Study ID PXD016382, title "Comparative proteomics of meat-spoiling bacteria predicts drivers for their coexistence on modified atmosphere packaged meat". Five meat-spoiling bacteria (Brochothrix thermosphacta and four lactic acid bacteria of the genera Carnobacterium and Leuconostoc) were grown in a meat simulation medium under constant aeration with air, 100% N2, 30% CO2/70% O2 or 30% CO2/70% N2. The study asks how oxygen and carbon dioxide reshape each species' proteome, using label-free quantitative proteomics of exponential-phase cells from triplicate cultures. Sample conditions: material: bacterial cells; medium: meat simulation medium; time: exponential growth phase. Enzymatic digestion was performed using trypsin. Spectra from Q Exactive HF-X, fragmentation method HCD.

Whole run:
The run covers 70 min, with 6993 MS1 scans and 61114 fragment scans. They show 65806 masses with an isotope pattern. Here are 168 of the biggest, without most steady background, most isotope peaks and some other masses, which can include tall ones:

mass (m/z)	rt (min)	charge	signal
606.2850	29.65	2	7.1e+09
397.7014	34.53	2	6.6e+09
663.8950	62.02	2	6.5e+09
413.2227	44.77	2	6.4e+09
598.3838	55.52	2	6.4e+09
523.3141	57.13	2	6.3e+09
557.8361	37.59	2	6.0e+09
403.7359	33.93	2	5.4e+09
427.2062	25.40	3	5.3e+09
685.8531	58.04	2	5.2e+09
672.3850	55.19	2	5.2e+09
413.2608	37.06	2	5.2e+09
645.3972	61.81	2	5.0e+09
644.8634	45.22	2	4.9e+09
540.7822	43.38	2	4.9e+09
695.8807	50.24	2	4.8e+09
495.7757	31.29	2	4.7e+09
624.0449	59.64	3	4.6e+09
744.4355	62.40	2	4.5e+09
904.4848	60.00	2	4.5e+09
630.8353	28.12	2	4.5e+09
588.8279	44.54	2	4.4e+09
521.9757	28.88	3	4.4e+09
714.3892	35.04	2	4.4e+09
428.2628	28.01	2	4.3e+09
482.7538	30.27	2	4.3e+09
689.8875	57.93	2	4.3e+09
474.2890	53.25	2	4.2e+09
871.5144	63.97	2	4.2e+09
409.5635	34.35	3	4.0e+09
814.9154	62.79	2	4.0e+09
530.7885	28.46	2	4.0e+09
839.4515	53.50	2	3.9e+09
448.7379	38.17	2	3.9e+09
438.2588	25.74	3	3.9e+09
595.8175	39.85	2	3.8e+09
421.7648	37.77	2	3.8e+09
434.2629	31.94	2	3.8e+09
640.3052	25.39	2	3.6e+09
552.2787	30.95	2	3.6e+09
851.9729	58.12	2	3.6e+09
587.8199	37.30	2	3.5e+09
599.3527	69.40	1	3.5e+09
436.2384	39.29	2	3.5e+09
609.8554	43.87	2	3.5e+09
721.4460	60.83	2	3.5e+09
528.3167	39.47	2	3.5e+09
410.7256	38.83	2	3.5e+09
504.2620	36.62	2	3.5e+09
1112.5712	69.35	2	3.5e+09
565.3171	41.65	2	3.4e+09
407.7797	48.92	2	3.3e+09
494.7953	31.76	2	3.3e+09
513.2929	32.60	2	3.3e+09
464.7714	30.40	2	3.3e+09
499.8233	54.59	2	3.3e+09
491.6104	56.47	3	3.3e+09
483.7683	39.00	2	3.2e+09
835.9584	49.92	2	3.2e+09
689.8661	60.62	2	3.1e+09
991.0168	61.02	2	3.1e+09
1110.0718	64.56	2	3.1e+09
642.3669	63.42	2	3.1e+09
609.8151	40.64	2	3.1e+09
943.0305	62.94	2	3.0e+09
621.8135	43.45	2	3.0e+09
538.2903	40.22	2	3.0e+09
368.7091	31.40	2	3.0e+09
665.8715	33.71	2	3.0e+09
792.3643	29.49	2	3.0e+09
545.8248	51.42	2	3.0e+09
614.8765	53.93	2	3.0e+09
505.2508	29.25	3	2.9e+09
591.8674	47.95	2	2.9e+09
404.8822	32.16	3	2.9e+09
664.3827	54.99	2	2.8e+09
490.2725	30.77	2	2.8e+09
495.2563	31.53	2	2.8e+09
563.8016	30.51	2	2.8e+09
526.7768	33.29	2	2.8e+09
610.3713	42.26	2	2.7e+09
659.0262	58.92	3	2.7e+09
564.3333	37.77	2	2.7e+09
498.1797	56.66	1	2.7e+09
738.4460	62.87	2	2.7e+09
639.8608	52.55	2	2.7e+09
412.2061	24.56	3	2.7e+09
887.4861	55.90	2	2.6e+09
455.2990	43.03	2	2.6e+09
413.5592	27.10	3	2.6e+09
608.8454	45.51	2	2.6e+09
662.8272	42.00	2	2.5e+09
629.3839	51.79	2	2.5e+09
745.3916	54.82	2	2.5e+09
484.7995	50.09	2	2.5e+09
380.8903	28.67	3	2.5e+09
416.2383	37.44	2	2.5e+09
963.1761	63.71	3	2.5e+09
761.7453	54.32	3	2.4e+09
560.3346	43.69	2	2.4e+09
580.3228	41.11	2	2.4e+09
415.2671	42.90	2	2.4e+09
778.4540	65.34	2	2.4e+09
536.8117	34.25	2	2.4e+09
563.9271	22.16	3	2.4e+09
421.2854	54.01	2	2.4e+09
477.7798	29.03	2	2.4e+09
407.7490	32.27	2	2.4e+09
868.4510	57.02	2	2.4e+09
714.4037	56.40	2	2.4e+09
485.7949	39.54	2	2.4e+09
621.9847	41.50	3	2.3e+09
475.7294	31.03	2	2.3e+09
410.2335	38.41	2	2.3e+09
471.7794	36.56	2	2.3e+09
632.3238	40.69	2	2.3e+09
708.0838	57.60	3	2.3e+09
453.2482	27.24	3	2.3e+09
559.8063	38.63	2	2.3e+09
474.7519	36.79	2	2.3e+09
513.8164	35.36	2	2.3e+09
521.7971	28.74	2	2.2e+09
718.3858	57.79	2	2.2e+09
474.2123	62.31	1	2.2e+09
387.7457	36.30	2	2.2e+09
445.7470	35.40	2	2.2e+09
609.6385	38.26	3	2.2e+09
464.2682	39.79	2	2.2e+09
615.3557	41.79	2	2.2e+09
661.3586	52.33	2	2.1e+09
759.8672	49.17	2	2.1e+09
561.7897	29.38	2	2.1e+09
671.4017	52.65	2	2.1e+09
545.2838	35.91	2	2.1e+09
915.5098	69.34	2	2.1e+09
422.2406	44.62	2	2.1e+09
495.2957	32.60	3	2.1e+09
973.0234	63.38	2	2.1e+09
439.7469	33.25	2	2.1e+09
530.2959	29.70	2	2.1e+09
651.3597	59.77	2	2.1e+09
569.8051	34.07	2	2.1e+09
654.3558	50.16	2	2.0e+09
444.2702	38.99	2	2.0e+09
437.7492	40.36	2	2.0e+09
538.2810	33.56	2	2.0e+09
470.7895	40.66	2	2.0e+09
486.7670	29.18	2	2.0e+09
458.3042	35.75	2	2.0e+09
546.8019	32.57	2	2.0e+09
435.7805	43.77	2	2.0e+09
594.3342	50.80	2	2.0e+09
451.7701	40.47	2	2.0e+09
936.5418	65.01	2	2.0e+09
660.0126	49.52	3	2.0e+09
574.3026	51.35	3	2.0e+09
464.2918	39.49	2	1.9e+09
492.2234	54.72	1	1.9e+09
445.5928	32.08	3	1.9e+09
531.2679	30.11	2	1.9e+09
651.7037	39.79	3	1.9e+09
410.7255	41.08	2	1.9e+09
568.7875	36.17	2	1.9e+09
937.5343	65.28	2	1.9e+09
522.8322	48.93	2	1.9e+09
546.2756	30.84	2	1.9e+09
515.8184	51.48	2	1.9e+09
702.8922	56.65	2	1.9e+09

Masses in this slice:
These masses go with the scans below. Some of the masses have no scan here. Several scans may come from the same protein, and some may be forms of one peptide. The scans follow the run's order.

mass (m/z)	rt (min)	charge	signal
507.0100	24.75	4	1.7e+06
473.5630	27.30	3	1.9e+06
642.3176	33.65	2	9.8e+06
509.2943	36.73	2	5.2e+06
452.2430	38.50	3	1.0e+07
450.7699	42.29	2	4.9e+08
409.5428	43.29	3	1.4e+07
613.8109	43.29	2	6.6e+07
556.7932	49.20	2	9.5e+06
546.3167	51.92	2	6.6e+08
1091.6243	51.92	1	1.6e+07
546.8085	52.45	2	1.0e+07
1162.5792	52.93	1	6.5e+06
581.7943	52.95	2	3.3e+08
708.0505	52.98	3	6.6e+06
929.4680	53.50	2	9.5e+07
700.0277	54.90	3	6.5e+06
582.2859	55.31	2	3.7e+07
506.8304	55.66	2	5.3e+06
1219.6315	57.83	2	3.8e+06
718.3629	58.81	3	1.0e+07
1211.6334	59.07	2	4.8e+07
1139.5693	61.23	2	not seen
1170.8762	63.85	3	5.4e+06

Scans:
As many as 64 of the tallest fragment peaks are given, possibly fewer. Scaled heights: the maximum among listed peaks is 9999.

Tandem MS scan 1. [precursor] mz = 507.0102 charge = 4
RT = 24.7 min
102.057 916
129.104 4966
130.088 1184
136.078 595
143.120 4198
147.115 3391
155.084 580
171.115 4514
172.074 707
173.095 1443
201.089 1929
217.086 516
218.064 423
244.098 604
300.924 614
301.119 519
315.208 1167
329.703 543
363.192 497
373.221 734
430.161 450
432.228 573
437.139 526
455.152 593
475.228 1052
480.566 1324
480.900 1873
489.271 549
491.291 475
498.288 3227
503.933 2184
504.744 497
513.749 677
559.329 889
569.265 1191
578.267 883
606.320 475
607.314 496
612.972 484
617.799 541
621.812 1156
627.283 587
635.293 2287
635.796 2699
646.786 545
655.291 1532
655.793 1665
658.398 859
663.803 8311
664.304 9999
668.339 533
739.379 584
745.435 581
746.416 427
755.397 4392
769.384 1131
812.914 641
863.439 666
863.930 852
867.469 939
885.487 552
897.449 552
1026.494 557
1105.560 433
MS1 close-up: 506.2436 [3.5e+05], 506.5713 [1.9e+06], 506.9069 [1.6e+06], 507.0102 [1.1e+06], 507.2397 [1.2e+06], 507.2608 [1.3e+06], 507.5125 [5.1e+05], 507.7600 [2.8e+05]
First choice: VAETDPGIHGDTSSGGTKPAK [75%]
Peak assignments: 129.10: y1-H2O, 171.12: b2, 755.40: y16^2, 143.12: a2, 147.12: y1, 503.93: y16^3, 130.09: y1-NH3, 315.21: y3, 621.81: y13^2, 102.06: imm(E), 658.40: y7, 373.22: y8^2, 863.44: y18^2, 812.91: y17^2, 745.44: y8, 329.70: y7^2, 1105.56: y12

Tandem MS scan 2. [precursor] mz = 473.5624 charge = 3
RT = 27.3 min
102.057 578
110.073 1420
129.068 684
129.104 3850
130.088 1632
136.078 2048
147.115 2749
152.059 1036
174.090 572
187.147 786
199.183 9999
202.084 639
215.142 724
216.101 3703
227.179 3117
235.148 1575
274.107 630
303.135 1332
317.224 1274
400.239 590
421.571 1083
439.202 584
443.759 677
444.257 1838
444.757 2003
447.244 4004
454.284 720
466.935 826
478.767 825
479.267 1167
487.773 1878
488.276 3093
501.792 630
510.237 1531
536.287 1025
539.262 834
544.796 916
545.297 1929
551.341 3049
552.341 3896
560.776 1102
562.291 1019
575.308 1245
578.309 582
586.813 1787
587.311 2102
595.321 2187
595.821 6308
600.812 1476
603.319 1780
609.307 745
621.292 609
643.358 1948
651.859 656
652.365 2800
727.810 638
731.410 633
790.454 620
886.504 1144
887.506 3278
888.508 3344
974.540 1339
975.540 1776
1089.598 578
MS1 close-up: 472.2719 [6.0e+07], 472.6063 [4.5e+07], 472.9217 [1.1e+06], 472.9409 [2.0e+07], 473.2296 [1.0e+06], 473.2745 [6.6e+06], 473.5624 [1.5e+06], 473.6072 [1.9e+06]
First choice: no peptide assigned

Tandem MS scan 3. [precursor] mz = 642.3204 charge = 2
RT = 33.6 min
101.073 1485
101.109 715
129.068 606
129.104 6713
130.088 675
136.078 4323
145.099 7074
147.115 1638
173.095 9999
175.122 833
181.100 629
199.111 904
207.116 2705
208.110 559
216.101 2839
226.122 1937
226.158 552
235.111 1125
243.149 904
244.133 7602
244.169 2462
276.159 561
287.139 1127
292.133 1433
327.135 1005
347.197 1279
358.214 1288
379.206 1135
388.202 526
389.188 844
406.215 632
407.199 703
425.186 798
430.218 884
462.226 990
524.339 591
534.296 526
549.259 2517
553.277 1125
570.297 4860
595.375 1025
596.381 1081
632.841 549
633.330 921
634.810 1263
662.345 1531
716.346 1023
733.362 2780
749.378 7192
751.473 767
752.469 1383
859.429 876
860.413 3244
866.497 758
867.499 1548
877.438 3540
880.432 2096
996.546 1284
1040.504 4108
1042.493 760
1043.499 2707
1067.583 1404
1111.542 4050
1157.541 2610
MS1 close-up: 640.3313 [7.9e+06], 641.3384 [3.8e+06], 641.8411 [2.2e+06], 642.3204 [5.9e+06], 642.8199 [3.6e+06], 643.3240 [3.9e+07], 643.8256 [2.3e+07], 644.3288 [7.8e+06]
First choice: TAAYQGLSDTEK [99%]
Peak assignments: 173.10: b2, 244.13: b3, 749.38: y7, 145.10: a2, 129.10: y1-H2O, 136.08: imm(Y), 1040.50: y9, 1111.54: y10, 877.44: y8, 860.41: y8-NH3, 207.12: int AY-CO, 226.12: b3-H2O, 147.12: y1, 101.07: imm(Q), 292.13: int YQ, 379.21: a4, 235.11: int AY, 430.22: y8-H2O^2, 859.43: y8-H2O, 389.19: b4-H2O, 101.11: imm(K), 407.20: b4, 130.09: y1-NH3, 276.16: y2
Looks chimeric with: TNAEDGVAHVIR (2+), giving 175.12: y1, 216.10: b2, 287.14: b3, 524.34: y4, 595.38: y5, 751.47: y7, 866.50: y8

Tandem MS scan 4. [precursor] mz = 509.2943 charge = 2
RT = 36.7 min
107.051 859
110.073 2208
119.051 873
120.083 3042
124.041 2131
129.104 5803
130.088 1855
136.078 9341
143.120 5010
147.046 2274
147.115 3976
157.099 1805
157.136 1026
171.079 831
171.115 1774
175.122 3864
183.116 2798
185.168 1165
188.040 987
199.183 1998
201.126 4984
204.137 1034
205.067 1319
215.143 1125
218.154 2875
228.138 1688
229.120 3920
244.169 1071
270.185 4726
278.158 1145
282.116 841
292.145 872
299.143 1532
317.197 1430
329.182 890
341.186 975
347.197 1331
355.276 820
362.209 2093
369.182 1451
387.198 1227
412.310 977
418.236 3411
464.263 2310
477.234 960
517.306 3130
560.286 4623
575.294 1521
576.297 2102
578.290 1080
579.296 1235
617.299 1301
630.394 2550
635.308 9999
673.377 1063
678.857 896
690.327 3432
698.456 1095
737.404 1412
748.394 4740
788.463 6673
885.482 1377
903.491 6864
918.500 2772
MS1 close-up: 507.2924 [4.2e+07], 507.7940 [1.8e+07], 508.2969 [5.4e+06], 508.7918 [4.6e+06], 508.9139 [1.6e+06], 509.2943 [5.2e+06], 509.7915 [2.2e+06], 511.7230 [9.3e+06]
First choice: IDGTLVAEAK at M+1 [99%]
Peak assignments: 903.49: y9, 788.46: y8, 129.10: y1-H2O, 201.13: a2, 147.12: y1, 229.12: b2, 418.24: y4, 517.31: y5, 218.15: y2, 630.39: y6, 130.09: y1-NH3, 369.18: b4-H2O, 885.48: y9-H2O, 347.20: y3

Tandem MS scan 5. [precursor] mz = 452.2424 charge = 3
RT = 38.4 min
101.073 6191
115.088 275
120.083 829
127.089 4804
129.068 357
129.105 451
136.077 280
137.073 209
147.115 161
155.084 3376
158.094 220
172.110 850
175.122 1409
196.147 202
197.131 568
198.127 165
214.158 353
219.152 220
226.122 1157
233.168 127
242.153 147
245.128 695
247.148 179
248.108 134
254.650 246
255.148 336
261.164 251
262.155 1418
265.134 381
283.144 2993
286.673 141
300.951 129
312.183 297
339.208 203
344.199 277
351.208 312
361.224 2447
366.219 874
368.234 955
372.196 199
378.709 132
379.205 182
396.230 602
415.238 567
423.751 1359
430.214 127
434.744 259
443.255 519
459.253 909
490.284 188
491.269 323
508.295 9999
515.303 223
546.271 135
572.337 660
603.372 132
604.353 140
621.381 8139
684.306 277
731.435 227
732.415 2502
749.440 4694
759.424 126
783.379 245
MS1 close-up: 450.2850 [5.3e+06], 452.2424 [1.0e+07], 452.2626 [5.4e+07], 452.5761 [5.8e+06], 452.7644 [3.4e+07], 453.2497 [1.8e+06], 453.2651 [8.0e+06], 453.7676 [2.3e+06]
First choice: KGYYDGVIFHR [90%]
Peak assignments: 175.12: y1, 459.25: y3, 120.08: imm(F), 572.34: y4, 312.18: y2, 136.08: imm(Y), 684.31: b6, 783.38: b7, 158.09: y1-NH3, 286.67: y4^2
Looks chimeric with: GPQIFVSR (2+), giving 155.08: b2, 262.16: y2, 283.14: b3, 361.22: y3, 396.23: b4, 508.30: y4, 621.38: y5, 749.44: y6

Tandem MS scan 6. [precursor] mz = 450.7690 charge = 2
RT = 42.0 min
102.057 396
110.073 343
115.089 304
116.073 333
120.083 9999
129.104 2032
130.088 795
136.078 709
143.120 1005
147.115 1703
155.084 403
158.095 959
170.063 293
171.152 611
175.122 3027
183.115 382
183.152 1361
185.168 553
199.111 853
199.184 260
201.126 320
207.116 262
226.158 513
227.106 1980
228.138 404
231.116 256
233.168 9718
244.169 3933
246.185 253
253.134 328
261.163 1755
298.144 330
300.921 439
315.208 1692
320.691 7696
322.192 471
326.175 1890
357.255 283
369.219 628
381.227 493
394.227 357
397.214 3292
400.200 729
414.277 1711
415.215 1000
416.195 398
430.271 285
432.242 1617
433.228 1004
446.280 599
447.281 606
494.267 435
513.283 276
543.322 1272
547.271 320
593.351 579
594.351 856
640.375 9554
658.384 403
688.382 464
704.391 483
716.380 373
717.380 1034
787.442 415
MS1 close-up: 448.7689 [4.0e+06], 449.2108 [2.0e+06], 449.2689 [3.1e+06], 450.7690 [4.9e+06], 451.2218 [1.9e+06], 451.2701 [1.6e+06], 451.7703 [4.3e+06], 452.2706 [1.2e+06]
First choice: LFPEVAPK [98%]
Peak assignments: 120.08: imm(F), 233.17: a2, 640.38: y6, 320.69: y6^2, 244.17: y2, 397.21: int PEVA, 129.10: y1-H2O, 227.11: int PE, 326.18: int PEV, 261.16: b2, 414.28: y4, 147.12: y1, 315.21: y3, 543.32: y5, 199.11: int PE-CO, 130.09: y1-NH3, 226.16: y2-H2O, 494.27: int PEVAP, 787.44: y7, 102.06: imm(E), 394.23: y7^2

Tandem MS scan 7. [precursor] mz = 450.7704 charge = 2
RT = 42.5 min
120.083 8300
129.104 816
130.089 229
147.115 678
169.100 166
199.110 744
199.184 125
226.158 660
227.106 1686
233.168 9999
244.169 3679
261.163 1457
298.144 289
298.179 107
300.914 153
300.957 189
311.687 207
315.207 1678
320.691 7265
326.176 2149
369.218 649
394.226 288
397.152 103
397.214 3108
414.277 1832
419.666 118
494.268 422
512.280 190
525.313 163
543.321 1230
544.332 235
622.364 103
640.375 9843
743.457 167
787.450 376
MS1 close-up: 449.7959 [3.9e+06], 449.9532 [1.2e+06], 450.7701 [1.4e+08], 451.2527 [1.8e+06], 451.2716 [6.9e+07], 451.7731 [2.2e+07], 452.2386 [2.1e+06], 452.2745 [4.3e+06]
The same precursor as scan 6 and at about the same time. The peaks in common include scan 6's y2, y3, y4, y5, y6, y6^2, y7 and y7^2.
First choice: LFPEVAPK [99%]
Peak assignments: 233.17: a2, 640.38: y6, 120.08: imm(F), 320.69: y6^2, 244.17: y2, 397.21: int PEVA, 326.18: int PEV, 414.28: y4, 227.11: int PE, 315.21: y3, 261.16: b2, 543.32: y5, 129.10: y1-H2O, 199.11: int PE-CO, 147.12: y1, 226.16: y2-H2O, 494.27: int PEVAP, 787.45: y7, 394.23: y7^2, 130.09: y1-NH3, 311.69: y6-H2O^2, 169.10: int AP, 525.31: y5-H2O, 298.18: y3-NH3, 622.36: y6-H2O

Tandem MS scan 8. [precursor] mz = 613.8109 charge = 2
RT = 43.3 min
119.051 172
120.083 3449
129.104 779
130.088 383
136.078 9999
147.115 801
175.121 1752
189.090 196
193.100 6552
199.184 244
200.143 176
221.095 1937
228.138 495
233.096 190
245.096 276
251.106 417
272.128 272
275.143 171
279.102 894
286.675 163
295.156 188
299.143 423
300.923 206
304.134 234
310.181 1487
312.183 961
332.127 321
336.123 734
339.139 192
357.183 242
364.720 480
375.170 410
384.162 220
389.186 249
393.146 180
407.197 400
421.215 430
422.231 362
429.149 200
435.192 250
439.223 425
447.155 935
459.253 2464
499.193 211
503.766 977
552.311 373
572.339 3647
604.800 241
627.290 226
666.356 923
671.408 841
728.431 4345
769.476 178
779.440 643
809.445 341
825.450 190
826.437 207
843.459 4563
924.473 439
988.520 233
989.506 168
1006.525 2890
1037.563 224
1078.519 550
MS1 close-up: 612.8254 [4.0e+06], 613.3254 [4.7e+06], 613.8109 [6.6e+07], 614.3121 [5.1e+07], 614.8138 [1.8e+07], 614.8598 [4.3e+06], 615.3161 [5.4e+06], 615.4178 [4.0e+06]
Against scan 5, this peptide measures about 128.10 Da lighter. Recurring here: that scan's y1, y2, y3 and y4.
First choice: GYYDGVIFHR [99%]
Peak assignments: 136.08: imm(Y), 193.10: a2, 843.46: y7, 728.43: y6, 572.34: y4, 120.08: imm(F), 1006.53: y8, 459.25: y3, 221.10: b2, 175.12: y1, 503.77: y8^2, 312.18: y2, 279.10: int YD, 671.41: y5, 336.12: int YDG, 364.72: y6^2, 251.11: int YD-CO, 422.23: y7^2, 272.13: int DGV, 435.19: int YDGV, 604.80: precursor-H2O^2, 988.52: y8-H2O, 384.16: b3, 499.19: b4, 826.44: y7-NH3, 825.45: y7-H2O, 295.16: y2-NH3, 989.51: y8-NH3

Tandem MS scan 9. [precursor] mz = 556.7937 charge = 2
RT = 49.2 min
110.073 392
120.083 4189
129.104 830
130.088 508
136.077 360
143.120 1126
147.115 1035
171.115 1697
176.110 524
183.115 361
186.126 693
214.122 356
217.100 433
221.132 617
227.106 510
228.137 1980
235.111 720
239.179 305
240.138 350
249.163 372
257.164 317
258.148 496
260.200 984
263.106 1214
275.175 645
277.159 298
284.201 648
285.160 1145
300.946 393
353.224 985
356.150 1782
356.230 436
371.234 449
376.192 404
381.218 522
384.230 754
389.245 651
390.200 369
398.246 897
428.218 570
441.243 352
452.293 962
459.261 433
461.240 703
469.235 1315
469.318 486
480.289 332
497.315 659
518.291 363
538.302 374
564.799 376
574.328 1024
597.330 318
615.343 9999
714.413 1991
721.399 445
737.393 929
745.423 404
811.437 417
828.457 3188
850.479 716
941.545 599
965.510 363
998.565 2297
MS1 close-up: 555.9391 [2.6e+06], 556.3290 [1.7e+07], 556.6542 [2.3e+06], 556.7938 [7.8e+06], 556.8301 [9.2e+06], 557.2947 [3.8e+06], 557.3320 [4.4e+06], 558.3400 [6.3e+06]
First choice: FDLYLADQK [99%]
Peak assignments: 120.08: imm(F), 263.11: b2, 147.12: y1, 574.33: y5, 737.39: y6, 129.10: y1-H2O, 235.11: a2, 850.48: y7, 461.24: y4, 275.18: y2, 428.22: int LADQ, 130.09: y1-NH3, 258.15: y2-NH3, 376.19: b3, 390.20: y3, 965.51: y8, 136.08: imm(Y), 257.16: y2-H2O
Looks chimeric with: LGLNVPEELK (2+), giving 171.12: b2, 260.20: y2, 284.20: b3, 389.25: y3, 398.25: b4, 497.32: b5, 518.29: y4, 615.34: y5, 714.41: y6, 828.46: y7, 941.55: y8, 998.57: y9

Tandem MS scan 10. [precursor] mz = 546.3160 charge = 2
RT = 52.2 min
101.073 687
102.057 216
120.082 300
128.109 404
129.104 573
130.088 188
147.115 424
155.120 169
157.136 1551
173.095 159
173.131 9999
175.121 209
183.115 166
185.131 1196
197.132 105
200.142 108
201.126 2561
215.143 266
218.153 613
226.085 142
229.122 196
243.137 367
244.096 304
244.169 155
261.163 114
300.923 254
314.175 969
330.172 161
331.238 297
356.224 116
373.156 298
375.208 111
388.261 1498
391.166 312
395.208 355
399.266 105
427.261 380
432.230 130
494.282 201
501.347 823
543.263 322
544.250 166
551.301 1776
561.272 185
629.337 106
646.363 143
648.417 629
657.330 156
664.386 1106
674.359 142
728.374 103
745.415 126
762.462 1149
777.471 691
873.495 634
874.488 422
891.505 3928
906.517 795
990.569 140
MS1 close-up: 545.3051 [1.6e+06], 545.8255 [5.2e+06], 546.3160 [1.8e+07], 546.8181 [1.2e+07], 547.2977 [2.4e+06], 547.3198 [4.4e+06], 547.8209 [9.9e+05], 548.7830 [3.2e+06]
First choice: TVENFLGLAK [99%]
Peak assignments: 173.13: a2, 891.51: y8, 201.13: b2, 388.26: y4, 762.46: y7, 501.35: y5, 873.50: y8-H2O, 648.42: y6, 218.15: y2, 129.10: y1-H2O, 147.12: y1, 391.17: int ENF, 244.10: int EN, 120.08: imm(F), 373.16: int ENF-H2O, 331.24: y3, 102.06: imm(E), 229.12: int VE, 130.09: y1-NH3, 183.12: b2-H2O, 330.17: b3, 226.09: int EN-H2O, 990.57: y9, 432.23: int NFLG, 261.16: int FL, 375.21: int NFL, 200.14: y2-H2O
Looks chimeric with: ALELIGVGYR (2+), giving 175.12: y1, 185.13: b2, 314.18: b3, 395.21: y3, 427.26: b4, 494.28: y4, 551.30: y5, 664.39: y6, 777.47: y7, 906.52: y8

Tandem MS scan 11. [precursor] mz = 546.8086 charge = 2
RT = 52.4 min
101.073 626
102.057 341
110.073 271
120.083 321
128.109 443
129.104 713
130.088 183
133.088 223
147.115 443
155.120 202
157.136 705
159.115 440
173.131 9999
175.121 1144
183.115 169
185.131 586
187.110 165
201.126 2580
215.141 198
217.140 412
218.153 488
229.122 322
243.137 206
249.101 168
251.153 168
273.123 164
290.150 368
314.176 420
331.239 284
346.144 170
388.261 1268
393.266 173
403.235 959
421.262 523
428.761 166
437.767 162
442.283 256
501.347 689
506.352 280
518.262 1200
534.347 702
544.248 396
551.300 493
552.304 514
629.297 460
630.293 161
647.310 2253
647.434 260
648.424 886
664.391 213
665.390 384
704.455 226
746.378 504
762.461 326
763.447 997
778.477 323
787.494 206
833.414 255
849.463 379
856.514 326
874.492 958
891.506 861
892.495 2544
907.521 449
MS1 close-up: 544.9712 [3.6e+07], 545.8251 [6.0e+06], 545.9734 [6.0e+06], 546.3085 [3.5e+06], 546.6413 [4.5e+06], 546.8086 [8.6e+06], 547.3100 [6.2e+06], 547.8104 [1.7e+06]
Against scan 10, the neutral mass is about 0.99 Da heavier. Shared peaks include that scan's b2, y1, y2, y3, y4 and y5. Moved by the same mass: scan 10's y7 to 763.45, y8 to 892.50.
First choice: TVEN[Deamidated]FLGLAK [98%]
Peak assignments: 173.13: a2, 201.13: b2, 892.50: y8, 388.26: y4, 763.45: y7, 129.10: y1-H2O, 157.14: int LA-CO, 501.35: y5, 185.13: int LA, 218.15: y2, 147.12: y1, 102.06: imm(E), 229.12: int VE, 120.08: imm(F), 331.24: y3, 130.09: y1-NH3, 183.12: b2-H2O

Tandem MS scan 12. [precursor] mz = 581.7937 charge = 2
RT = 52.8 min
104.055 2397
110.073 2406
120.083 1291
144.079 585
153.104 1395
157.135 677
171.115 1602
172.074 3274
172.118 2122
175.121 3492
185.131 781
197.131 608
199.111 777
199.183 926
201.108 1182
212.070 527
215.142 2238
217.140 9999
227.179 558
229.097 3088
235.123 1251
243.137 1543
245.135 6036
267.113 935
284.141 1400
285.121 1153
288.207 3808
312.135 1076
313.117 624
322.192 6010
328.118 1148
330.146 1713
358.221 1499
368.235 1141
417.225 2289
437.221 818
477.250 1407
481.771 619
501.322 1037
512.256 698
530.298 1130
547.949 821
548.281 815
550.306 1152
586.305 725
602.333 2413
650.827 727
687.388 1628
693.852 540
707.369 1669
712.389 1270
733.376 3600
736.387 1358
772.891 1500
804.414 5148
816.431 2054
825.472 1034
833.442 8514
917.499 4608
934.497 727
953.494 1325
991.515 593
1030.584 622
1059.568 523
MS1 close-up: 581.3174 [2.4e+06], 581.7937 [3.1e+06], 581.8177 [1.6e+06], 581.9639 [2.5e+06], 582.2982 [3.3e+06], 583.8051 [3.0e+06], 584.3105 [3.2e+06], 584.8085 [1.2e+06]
First choice: NGGTPWLDFR [99%]
Peak assignments: 833.44: y6, 322.19: y2, 175.12: y1, 172.07: b2, 229.10: b3, 417.23: y6^2, 330.15: b4, 736.39: y5, 120.08: imm(F), 550.31: y4, 312.14: b4-H2O, 437.22: y3, 934.50: y7, 512.26: int PWLD, 313.12: b4-NH3, 991.52: y8, 144.08: a2, 212.07: b3-NH3
Looks chimeric with: MLLAMAQDLR (2+), giving 245.14: b2, 288.21: y2, 358.22: b3, 602.33: y5, 733.38: y6, 804.41: y7, 917.50: y8, 1030.58: y9

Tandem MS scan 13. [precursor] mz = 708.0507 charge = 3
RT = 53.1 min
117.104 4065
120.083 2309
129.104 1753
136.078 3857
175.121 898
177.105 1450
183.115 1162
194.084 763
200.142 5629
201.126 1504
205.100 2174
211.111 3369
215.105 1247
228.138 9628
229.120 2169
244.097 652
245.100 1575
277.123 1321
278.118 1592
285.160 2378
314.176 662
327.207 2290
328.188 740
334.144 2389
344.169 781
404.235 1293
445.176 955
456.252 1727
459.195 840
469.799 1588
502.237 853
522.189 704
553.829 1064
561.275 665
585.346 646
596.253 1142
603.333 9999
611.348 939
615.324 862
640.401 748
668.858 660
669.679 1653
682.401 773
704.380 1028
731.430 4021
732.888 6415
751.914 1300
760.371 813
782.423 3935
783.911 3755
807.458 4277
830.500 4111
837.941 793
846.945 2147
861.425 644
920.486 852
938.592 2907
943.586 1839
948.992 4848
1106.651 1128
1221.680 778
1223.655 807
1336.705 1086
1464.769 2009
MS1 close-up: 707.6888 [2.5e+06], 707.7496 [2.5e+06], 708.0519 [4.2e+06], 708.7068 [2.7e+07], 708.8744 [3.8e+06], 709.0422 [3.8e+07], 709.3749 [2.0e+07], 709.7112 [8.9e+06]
First choice: no confident match

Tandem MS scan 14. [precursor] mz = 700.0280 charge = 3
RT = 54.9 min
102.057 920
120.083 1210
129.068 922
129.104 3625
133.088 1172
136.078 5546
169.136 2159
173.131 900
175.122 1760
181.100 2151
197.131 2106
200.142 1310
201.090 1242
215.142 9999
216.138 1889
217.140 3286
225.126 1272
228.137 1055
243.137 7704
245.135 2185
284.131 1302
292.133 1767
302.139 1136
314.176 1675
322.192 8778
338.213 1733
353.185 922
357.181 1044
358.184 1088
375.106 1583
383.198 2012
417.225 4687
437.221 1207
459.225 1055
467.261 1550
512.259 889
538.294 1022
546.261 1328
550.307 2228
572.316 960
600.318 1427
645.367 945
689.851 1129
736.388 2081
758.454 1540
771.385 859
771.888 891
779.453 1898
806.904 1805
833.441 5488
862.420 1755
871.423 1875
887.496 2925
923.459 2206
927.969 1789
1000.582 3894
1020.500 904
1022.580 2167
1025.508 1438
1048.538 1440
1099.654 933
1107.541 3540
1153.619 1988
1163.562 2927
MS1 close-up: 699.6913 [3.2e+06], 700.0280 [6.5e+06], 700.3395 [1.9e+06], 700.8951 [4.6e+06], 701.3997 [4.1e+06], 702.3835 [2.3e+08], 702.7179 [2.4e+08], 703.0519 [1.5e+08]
First choice: EIIEAYSKN[Deamidated]GGTPWLDFR at M+1 [90%]
Peak assignments: 215.14: a2, 322.19: y2, 243.14: b2, 136.08: imm(Y), 833.44: y6, 417.23: y6^2, 550.31: y4, 736.39: y5, 216.14: int SK, 871.42: y15^2, 806.90: y14^2, 927.97: y16^2, 175.12: y1, 862.42: y15-H2O^2, 338.21: b3-H2O, 314.18: int IEA, 467.26: b4-H2O, 1048.54: y9, 225.13: b2-H2O, 201.09: int EA, 120.08: imm(F), 437.22: y3, 689.85: y12^2, 538.29: b5-H2O, 102.06: a1, 771.89: y13^2+i, 512.26: int PWLD, 771.39: y13^2

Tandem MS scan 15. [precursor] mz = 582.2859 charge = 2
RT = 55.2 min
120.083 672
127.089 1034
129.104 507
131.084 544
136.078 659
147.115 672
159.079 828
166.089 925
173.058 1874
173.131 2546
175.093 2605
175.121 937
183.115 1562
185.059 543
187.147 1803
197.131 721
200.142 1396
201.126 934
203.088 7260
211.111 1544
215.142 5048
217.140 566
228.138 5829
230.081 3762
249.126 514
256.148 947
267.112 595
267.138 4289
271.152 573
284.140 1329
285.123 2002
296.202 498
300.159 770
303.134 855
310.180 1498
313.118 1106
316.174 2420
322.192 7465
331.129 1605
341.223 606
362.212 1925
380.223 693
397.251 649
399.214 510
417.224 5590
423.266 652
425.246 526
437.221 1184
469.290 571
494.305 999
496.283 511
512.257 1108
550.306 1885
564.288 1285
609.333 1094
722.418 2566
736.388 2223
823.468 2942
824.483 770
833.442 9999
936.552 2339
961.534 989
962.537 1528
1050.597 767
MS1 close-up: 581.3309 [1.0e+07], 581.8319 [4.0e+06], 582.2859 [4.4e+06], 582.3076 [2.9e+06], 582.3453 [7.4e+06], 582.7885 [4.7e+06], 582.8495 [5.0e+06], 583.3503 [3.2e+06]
Relative to scan 12, the neutral mass is about 0.98 Da heavier. The peaks in common include that scan's y1, y2, y3, y4, y5, y6 and y6^2. Moved by the same mass: scan 12's b2 to 173.06, b3 to 230.08, b4 to 331.13.
First choice: N[Deamidated]GGTPWLDFR [98%]
Peak assignments: 833.44: y6, 322.19: y2, 417.22: y6^2, 230.08: b3, 736.39: y5, 550.31: y4, 173.06: b2, 331.13: b4, 437.22: y3, 512.26: int PWLD, 313.12: b4-H2O, 175.12: y1, 303.13: a4, 120.08: imm(F)

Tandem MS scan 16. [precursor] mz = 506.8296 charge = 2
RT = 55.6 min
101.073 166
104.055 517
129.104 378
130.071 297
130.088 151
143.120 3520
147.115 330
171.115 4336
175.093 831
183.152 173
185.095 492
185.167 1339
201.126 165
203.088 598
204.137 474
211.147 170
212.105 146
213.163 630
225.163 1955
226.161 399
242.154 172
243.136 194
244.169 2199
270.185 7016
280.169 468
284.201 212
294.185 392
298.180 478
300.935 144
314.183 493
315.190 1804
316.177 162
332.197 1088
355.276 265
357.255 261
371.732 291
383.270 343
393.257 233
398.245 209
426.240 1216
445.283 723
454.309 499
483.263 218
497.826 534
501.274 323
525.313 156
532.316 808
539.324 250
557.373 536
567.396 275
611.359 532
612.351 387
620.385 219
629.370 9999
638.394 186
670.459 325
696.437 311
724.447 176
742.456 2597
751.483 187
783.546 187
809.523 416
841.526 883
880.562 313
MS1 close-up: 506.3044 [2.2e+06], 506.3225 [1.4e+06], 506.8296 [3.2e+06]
First choice: QTLLSILPK [99%]
Peak assignments: 270.19: y5-H2O^2, 244.17: y2, 557.37: y5, 497.83: precursor-H2O^2, 226.16: y2-H2O, 129.10: y1-H2O, 383.27: y7-H2O^2, 147.12: y1, 670.46: y6, 357.26: y3, 751.48: b7-H2O, 783.55: y7, 638.39: b6-H2O, 101.07: a1, 525.31: b5-H2O, 130.09: y1-NH3, 212.11: b2-H2O

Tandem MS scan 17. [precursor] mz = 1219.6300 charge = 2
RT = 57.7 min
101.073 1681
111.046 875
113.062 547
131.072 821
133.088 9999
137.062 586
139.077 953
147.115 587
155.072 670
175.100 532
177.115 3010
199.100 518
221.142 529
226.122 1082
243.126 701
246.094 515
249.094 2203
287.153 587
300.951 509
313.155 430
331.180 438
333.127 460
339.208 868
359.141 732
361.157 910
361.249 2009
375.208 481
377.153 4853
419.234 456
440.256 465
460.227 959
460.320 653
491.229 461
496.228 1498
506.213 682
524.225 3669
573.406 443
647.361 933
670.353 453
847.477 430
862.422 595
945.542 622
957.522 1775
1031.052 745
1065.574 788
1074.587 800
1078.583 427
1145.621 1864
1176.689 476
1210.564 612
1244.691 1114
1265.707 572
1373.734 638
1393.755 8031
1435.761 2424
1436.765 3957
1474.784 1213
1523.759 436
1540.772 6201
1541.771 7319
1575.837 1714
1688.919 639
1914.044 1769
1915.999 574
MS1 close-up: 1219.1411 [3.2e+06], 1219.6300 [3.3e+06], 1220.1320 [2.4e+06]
First choice: M[Oxidation]TQFPQLTTEVAENEELVTLK at M+1 [99%]
Peak assignments: 377.15: b3, 524.23: b4, 249.09: b2, 361.25: y3, 1145.62: y10, 957.52: y17^2, 1914.04: y17, 1575.84: y14, 101.07: imm(Q), 496.23: a4, 1474.78: y13, 1244.69: y11, 460.23: b4-CH4SO, 339.21: int PQL, 1074.59: y9, 1031.05: y18^2, 359.14: b3-H2O, 506.21: b4-H2O, 460.32: y4, 1688.92: y15, 1373.73: y12, 945.54: y8, 862.42: b7, 147.12: y1, 440.26: int PQLT, 670.35: int PQLTTE, 573.41: y5, 313.16: b3-CH4SO

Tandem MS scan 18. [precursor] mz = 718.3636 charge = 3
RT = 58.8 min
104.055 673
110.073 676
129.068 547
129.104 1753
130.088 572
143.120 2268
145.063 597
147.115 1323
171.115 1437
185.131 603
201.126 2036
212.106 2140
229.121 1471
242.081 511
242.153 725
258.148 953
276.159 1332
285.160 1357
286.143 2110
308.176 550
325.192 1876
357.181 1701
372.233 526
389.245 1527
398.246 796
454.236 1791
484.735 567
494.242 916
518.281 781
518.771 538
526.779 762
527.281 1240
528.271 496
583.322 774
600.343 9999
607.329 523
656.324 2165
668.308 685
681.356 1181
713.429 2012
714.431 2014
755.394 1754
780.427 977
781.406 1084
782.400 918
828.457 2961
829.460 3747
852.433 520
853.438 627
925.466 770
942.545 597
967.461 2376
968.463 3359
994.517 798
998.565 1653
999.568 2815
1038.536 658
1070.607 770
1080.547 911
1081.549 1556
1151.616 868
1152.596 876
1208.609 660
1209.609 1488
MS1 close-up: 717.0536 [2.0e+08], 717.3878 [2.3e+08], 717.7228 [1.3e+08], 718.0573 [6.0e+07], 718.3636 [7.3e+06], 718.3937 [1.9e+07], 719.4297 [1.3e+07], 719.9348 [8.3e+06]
First choice: HSVFGQVVDGMDVVYEIEK at M+2 [99%]
Peak assignments: 656.32: b6, 755.39: b7, 129.10: y1-H2O, 389.25: y3, 276.16: y2, 147.12: y1, 681.36: y5, 780.43: y6, 258.15: y2-H2O, 994.52: y8, 110.07: imm(H), 104.06: imm(M), 130.09: y1-NH3

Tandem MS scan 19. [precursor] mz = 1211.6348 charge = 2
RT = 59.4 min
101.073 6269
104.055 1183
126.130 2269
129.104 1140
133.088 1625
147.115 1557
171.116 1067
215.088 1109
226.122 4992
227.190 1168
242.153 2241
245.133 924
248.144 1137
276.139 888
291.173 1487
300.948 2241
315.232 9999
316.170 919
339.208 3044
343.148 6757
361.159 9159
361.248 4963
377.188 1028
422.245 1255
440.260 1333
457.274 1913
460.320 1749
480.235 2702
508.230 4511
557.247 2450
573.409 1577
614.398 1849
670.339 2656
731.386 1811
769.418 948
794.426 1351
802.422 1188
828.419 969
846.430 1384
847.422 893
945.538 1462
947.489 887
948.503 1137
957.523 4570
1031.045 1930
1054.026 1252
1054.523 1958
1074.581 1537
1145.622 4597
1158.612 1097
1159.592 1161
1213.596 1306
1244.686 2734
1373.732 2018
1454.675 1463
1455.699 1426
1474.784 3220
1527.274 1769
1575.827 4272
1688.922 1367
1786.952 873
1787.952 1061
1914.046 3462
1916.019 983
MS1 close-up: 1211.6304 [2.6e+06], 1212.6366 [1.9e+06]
First choice: MTQFPQLTTEVAENEELVTLK at M+1 [99%]
Peak assignments: 361.16: b3, 343.15: b3-H2O, 101.07: imm(Q), 226.12: int PQ, 361.25: y3, 1145.62: y10, 957.52: y17^2, 508.23: b4, 1575.83: y14, 1914.05: y17, 1474.78: y13, 339.21: int PQL, 1244.69: y11, 480.24: a4, 242.15: int QL, 1373.73: y12, 1031.05: y18^2, 460.32: y4, 573.41: y5, 147.12: y1, 1074.58: y9, 945.54: y8, 846.43: b7, 1688.92: y15, 104.06: imm(M), 129.10: y1-H2O, 248.14: int QF-CO, 215.09: b2-H2O, 171.12: int VA, 377.19: int TQF, 828.42: b7-H2O, 245.13: int FP, 276.14: int QF, 947.49: b8

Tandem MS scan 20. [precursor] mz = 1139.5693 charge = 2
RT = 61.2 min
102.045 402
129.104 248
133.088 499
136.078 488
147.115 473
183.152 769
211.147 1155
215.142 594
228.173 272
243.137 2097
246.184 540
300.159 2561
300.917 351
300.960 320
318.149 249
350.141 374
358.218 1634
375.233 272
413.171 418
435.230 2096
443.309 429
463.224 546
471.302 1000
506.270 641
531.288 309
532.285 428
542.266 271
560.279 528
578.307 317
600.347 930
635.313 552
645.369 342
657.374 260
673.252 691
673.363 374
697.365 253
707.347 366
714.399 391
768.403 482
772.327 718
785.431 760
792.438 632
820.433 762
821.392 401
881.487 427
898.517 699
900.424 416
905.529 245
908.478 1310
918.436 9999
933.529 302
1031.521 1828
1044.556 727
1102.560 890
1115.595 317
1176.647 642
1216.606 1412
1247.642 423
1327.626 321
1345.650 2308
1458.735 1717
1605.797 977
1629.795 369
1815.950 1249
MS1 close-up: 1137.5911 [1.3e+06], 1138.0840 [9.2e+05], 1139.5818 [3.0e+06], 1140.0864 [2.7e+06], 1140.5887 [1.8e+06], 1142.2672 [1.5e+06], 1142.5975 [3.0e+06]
First choice: no peptide assigned

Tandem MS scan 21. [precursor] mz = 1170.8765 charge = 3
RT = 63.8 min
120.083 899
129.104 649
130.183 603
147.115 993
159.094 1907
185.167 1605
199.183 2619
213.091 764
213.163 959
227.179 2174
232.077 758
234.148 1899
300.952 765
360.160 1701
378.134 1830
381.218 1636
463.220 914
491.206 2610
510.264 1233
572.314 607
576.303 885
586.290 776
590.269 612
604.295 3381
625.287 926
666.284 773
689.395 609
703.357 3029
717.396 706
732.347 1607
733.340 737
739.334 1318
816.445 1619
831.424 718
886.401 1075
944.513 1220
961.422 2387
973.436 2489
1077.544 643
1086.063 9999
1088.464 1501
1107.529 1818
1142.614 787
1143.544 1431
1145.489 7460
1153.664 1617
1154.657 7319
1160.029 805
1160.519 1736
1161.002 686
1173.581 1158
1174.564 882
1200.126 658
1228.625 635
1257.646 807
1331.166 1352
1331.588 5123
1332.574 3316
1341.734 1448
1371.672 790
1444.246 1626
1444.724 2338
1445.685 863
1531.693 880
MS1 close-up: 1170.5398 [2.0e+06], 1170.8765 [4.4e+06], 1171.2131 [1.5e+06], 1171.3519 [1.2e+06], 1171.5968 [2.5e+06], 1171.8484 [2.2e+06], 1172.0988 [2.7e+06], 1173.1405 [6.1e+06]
First choice: VIPDFMIQGGDPTGTGM[Oxidation]GGESLWGDSFNDEFSK at M+3 [98%]
Peak assignments: 1145.49: y10, 1331.59: y11, 703.36: b6, 973.44: y8, 961.42: y17^2, 159.09: imm(W), 234.15: y2, 360.16: int PDF, 381.22: y3, 816.45: b7, 732.35: int PDFMIQ, 185.17: a2, 1088.46: y9, 739.33: y6, 510.26: y4, 944.51: b8, 1173.58: b11, 886.40: y7, 147.12: y1, 213.16: b2, 625.29: y5, 120.08: imm(F), 1531.69: y13, 1371.67: b13, 666.28: y11^2, 129.10: y1-H2O, 572.31: b5

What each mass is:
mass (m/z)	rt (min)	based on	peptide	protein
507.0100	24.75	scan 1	VAETDPGIHGDTSSGGTKPAK (uncertain)	-
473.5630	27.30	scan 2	unknown	-
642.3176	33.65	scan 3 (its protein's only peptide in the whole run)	TAAYQGLSDTEK	ABC-2 type transporter transmembrane domain-containing protein (A0A5F0MF12) (rests on one peptide)
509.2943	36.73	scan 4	IDGTLVAEAK at M+1	YxjI (A0AAW8R5K4)
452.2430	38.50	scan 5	KGYYDGVIFHR	Peptidyl-prolyl cis-trans isomerase (A0A2R8A264)
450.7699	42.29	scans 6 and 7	LFPEVAPK	Peptidyl-prolyl cis-trans isomerase (A0A2R8A264)
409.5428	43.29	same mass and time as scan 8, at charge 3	GYYDGVIFHR	Peptidyl-prolyl cis-trans isomerase (A0A2R8A264)
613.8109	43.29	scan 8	GYYDGVIFHR	Peptidyl-prolyl cis-trans isomerase (A0A2R8A264)
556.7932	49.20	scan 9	FDLYLADQK	YxjI (A0AAW8R5K4)
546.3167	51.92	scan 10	TVENFLGLAK	Peptidyl-prolyl cis-trans isomerase (A0A2R8A264)
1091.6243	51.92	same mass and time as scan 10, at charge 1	TVENFLGLAK	Peptidyl-prolyl cis-trans isomerase (A0A2R8A264)
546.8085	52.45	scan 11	TVEN[Deamidated]FLGLAK	Peptidyl-prolyl cis-trans isomerase (A0A2R8A264)
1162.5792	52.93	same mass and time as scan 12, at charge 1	NGGTPWLDFR	Peptidyl-prolyl cis-trans isomerase (A0A2R8A264)
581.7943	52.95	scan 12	NGGTPWLDFR	Peptidyl-prolyl cis-trans isomerase (A0A2R8A264)
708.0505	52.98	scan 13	unknown	-
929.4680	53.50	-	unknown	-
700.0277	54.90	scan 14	EIIEAYSKN[Deamidated]GGTPWLDFR at M+1	Peptidyl-prolyl cis-trans isomerase (A0A2R8A264)
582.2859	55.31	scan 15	N[Deamidated]GGTPWLDFR	Peptidyl-prolyl cis-trans isomerase (A0A2R8A264)
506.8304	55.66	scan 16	QTLLSILPK	YxjI (A0AAW8R5K4)
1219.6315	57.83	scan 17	M[Oxidation]TQFPQLTTEVAENEELVTLK at M+1	Peptidyl-prolyl cis-trans isomerase (A0A2R8A264)
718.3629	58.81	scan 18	HSVFGQVVDGMDVVYEIEK at M+2	Peptidyl-prolyl cis-trans isomerase (A0A2R8A264)
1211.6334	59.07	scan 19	MTQFPQLTTEVAENEELVTLK at M+1	Peptidyl-prolyl cis-trans isomerase (A0A2R8A264)
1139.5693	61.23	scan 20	unknown	-
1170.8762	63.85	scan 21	VIPDFMIQGGDPTGTGM[Oxidation]GGESLWGDSFNDEFSK at M+3	Peptidyl-prolyl cis-trans isomerase (A0A2R8A264)

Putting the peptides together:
- Scans 4, 9 and 16: 3 peptides of YxjI (MX635_01280, A0AAW8R5K4). These scans cover residues 46-73 of its 171 residues.
- Scans 5, 6, 7, 8, 10, 11, 12, 14, 15, 17, 18, 19 and 21: 9 peptides of Peptidyl-prolyl cis-trans isomerase (CKN69_05290, A0A2R8A264). These scans cover residues 1-21, 31-92 and 139-175 of its 196 residues.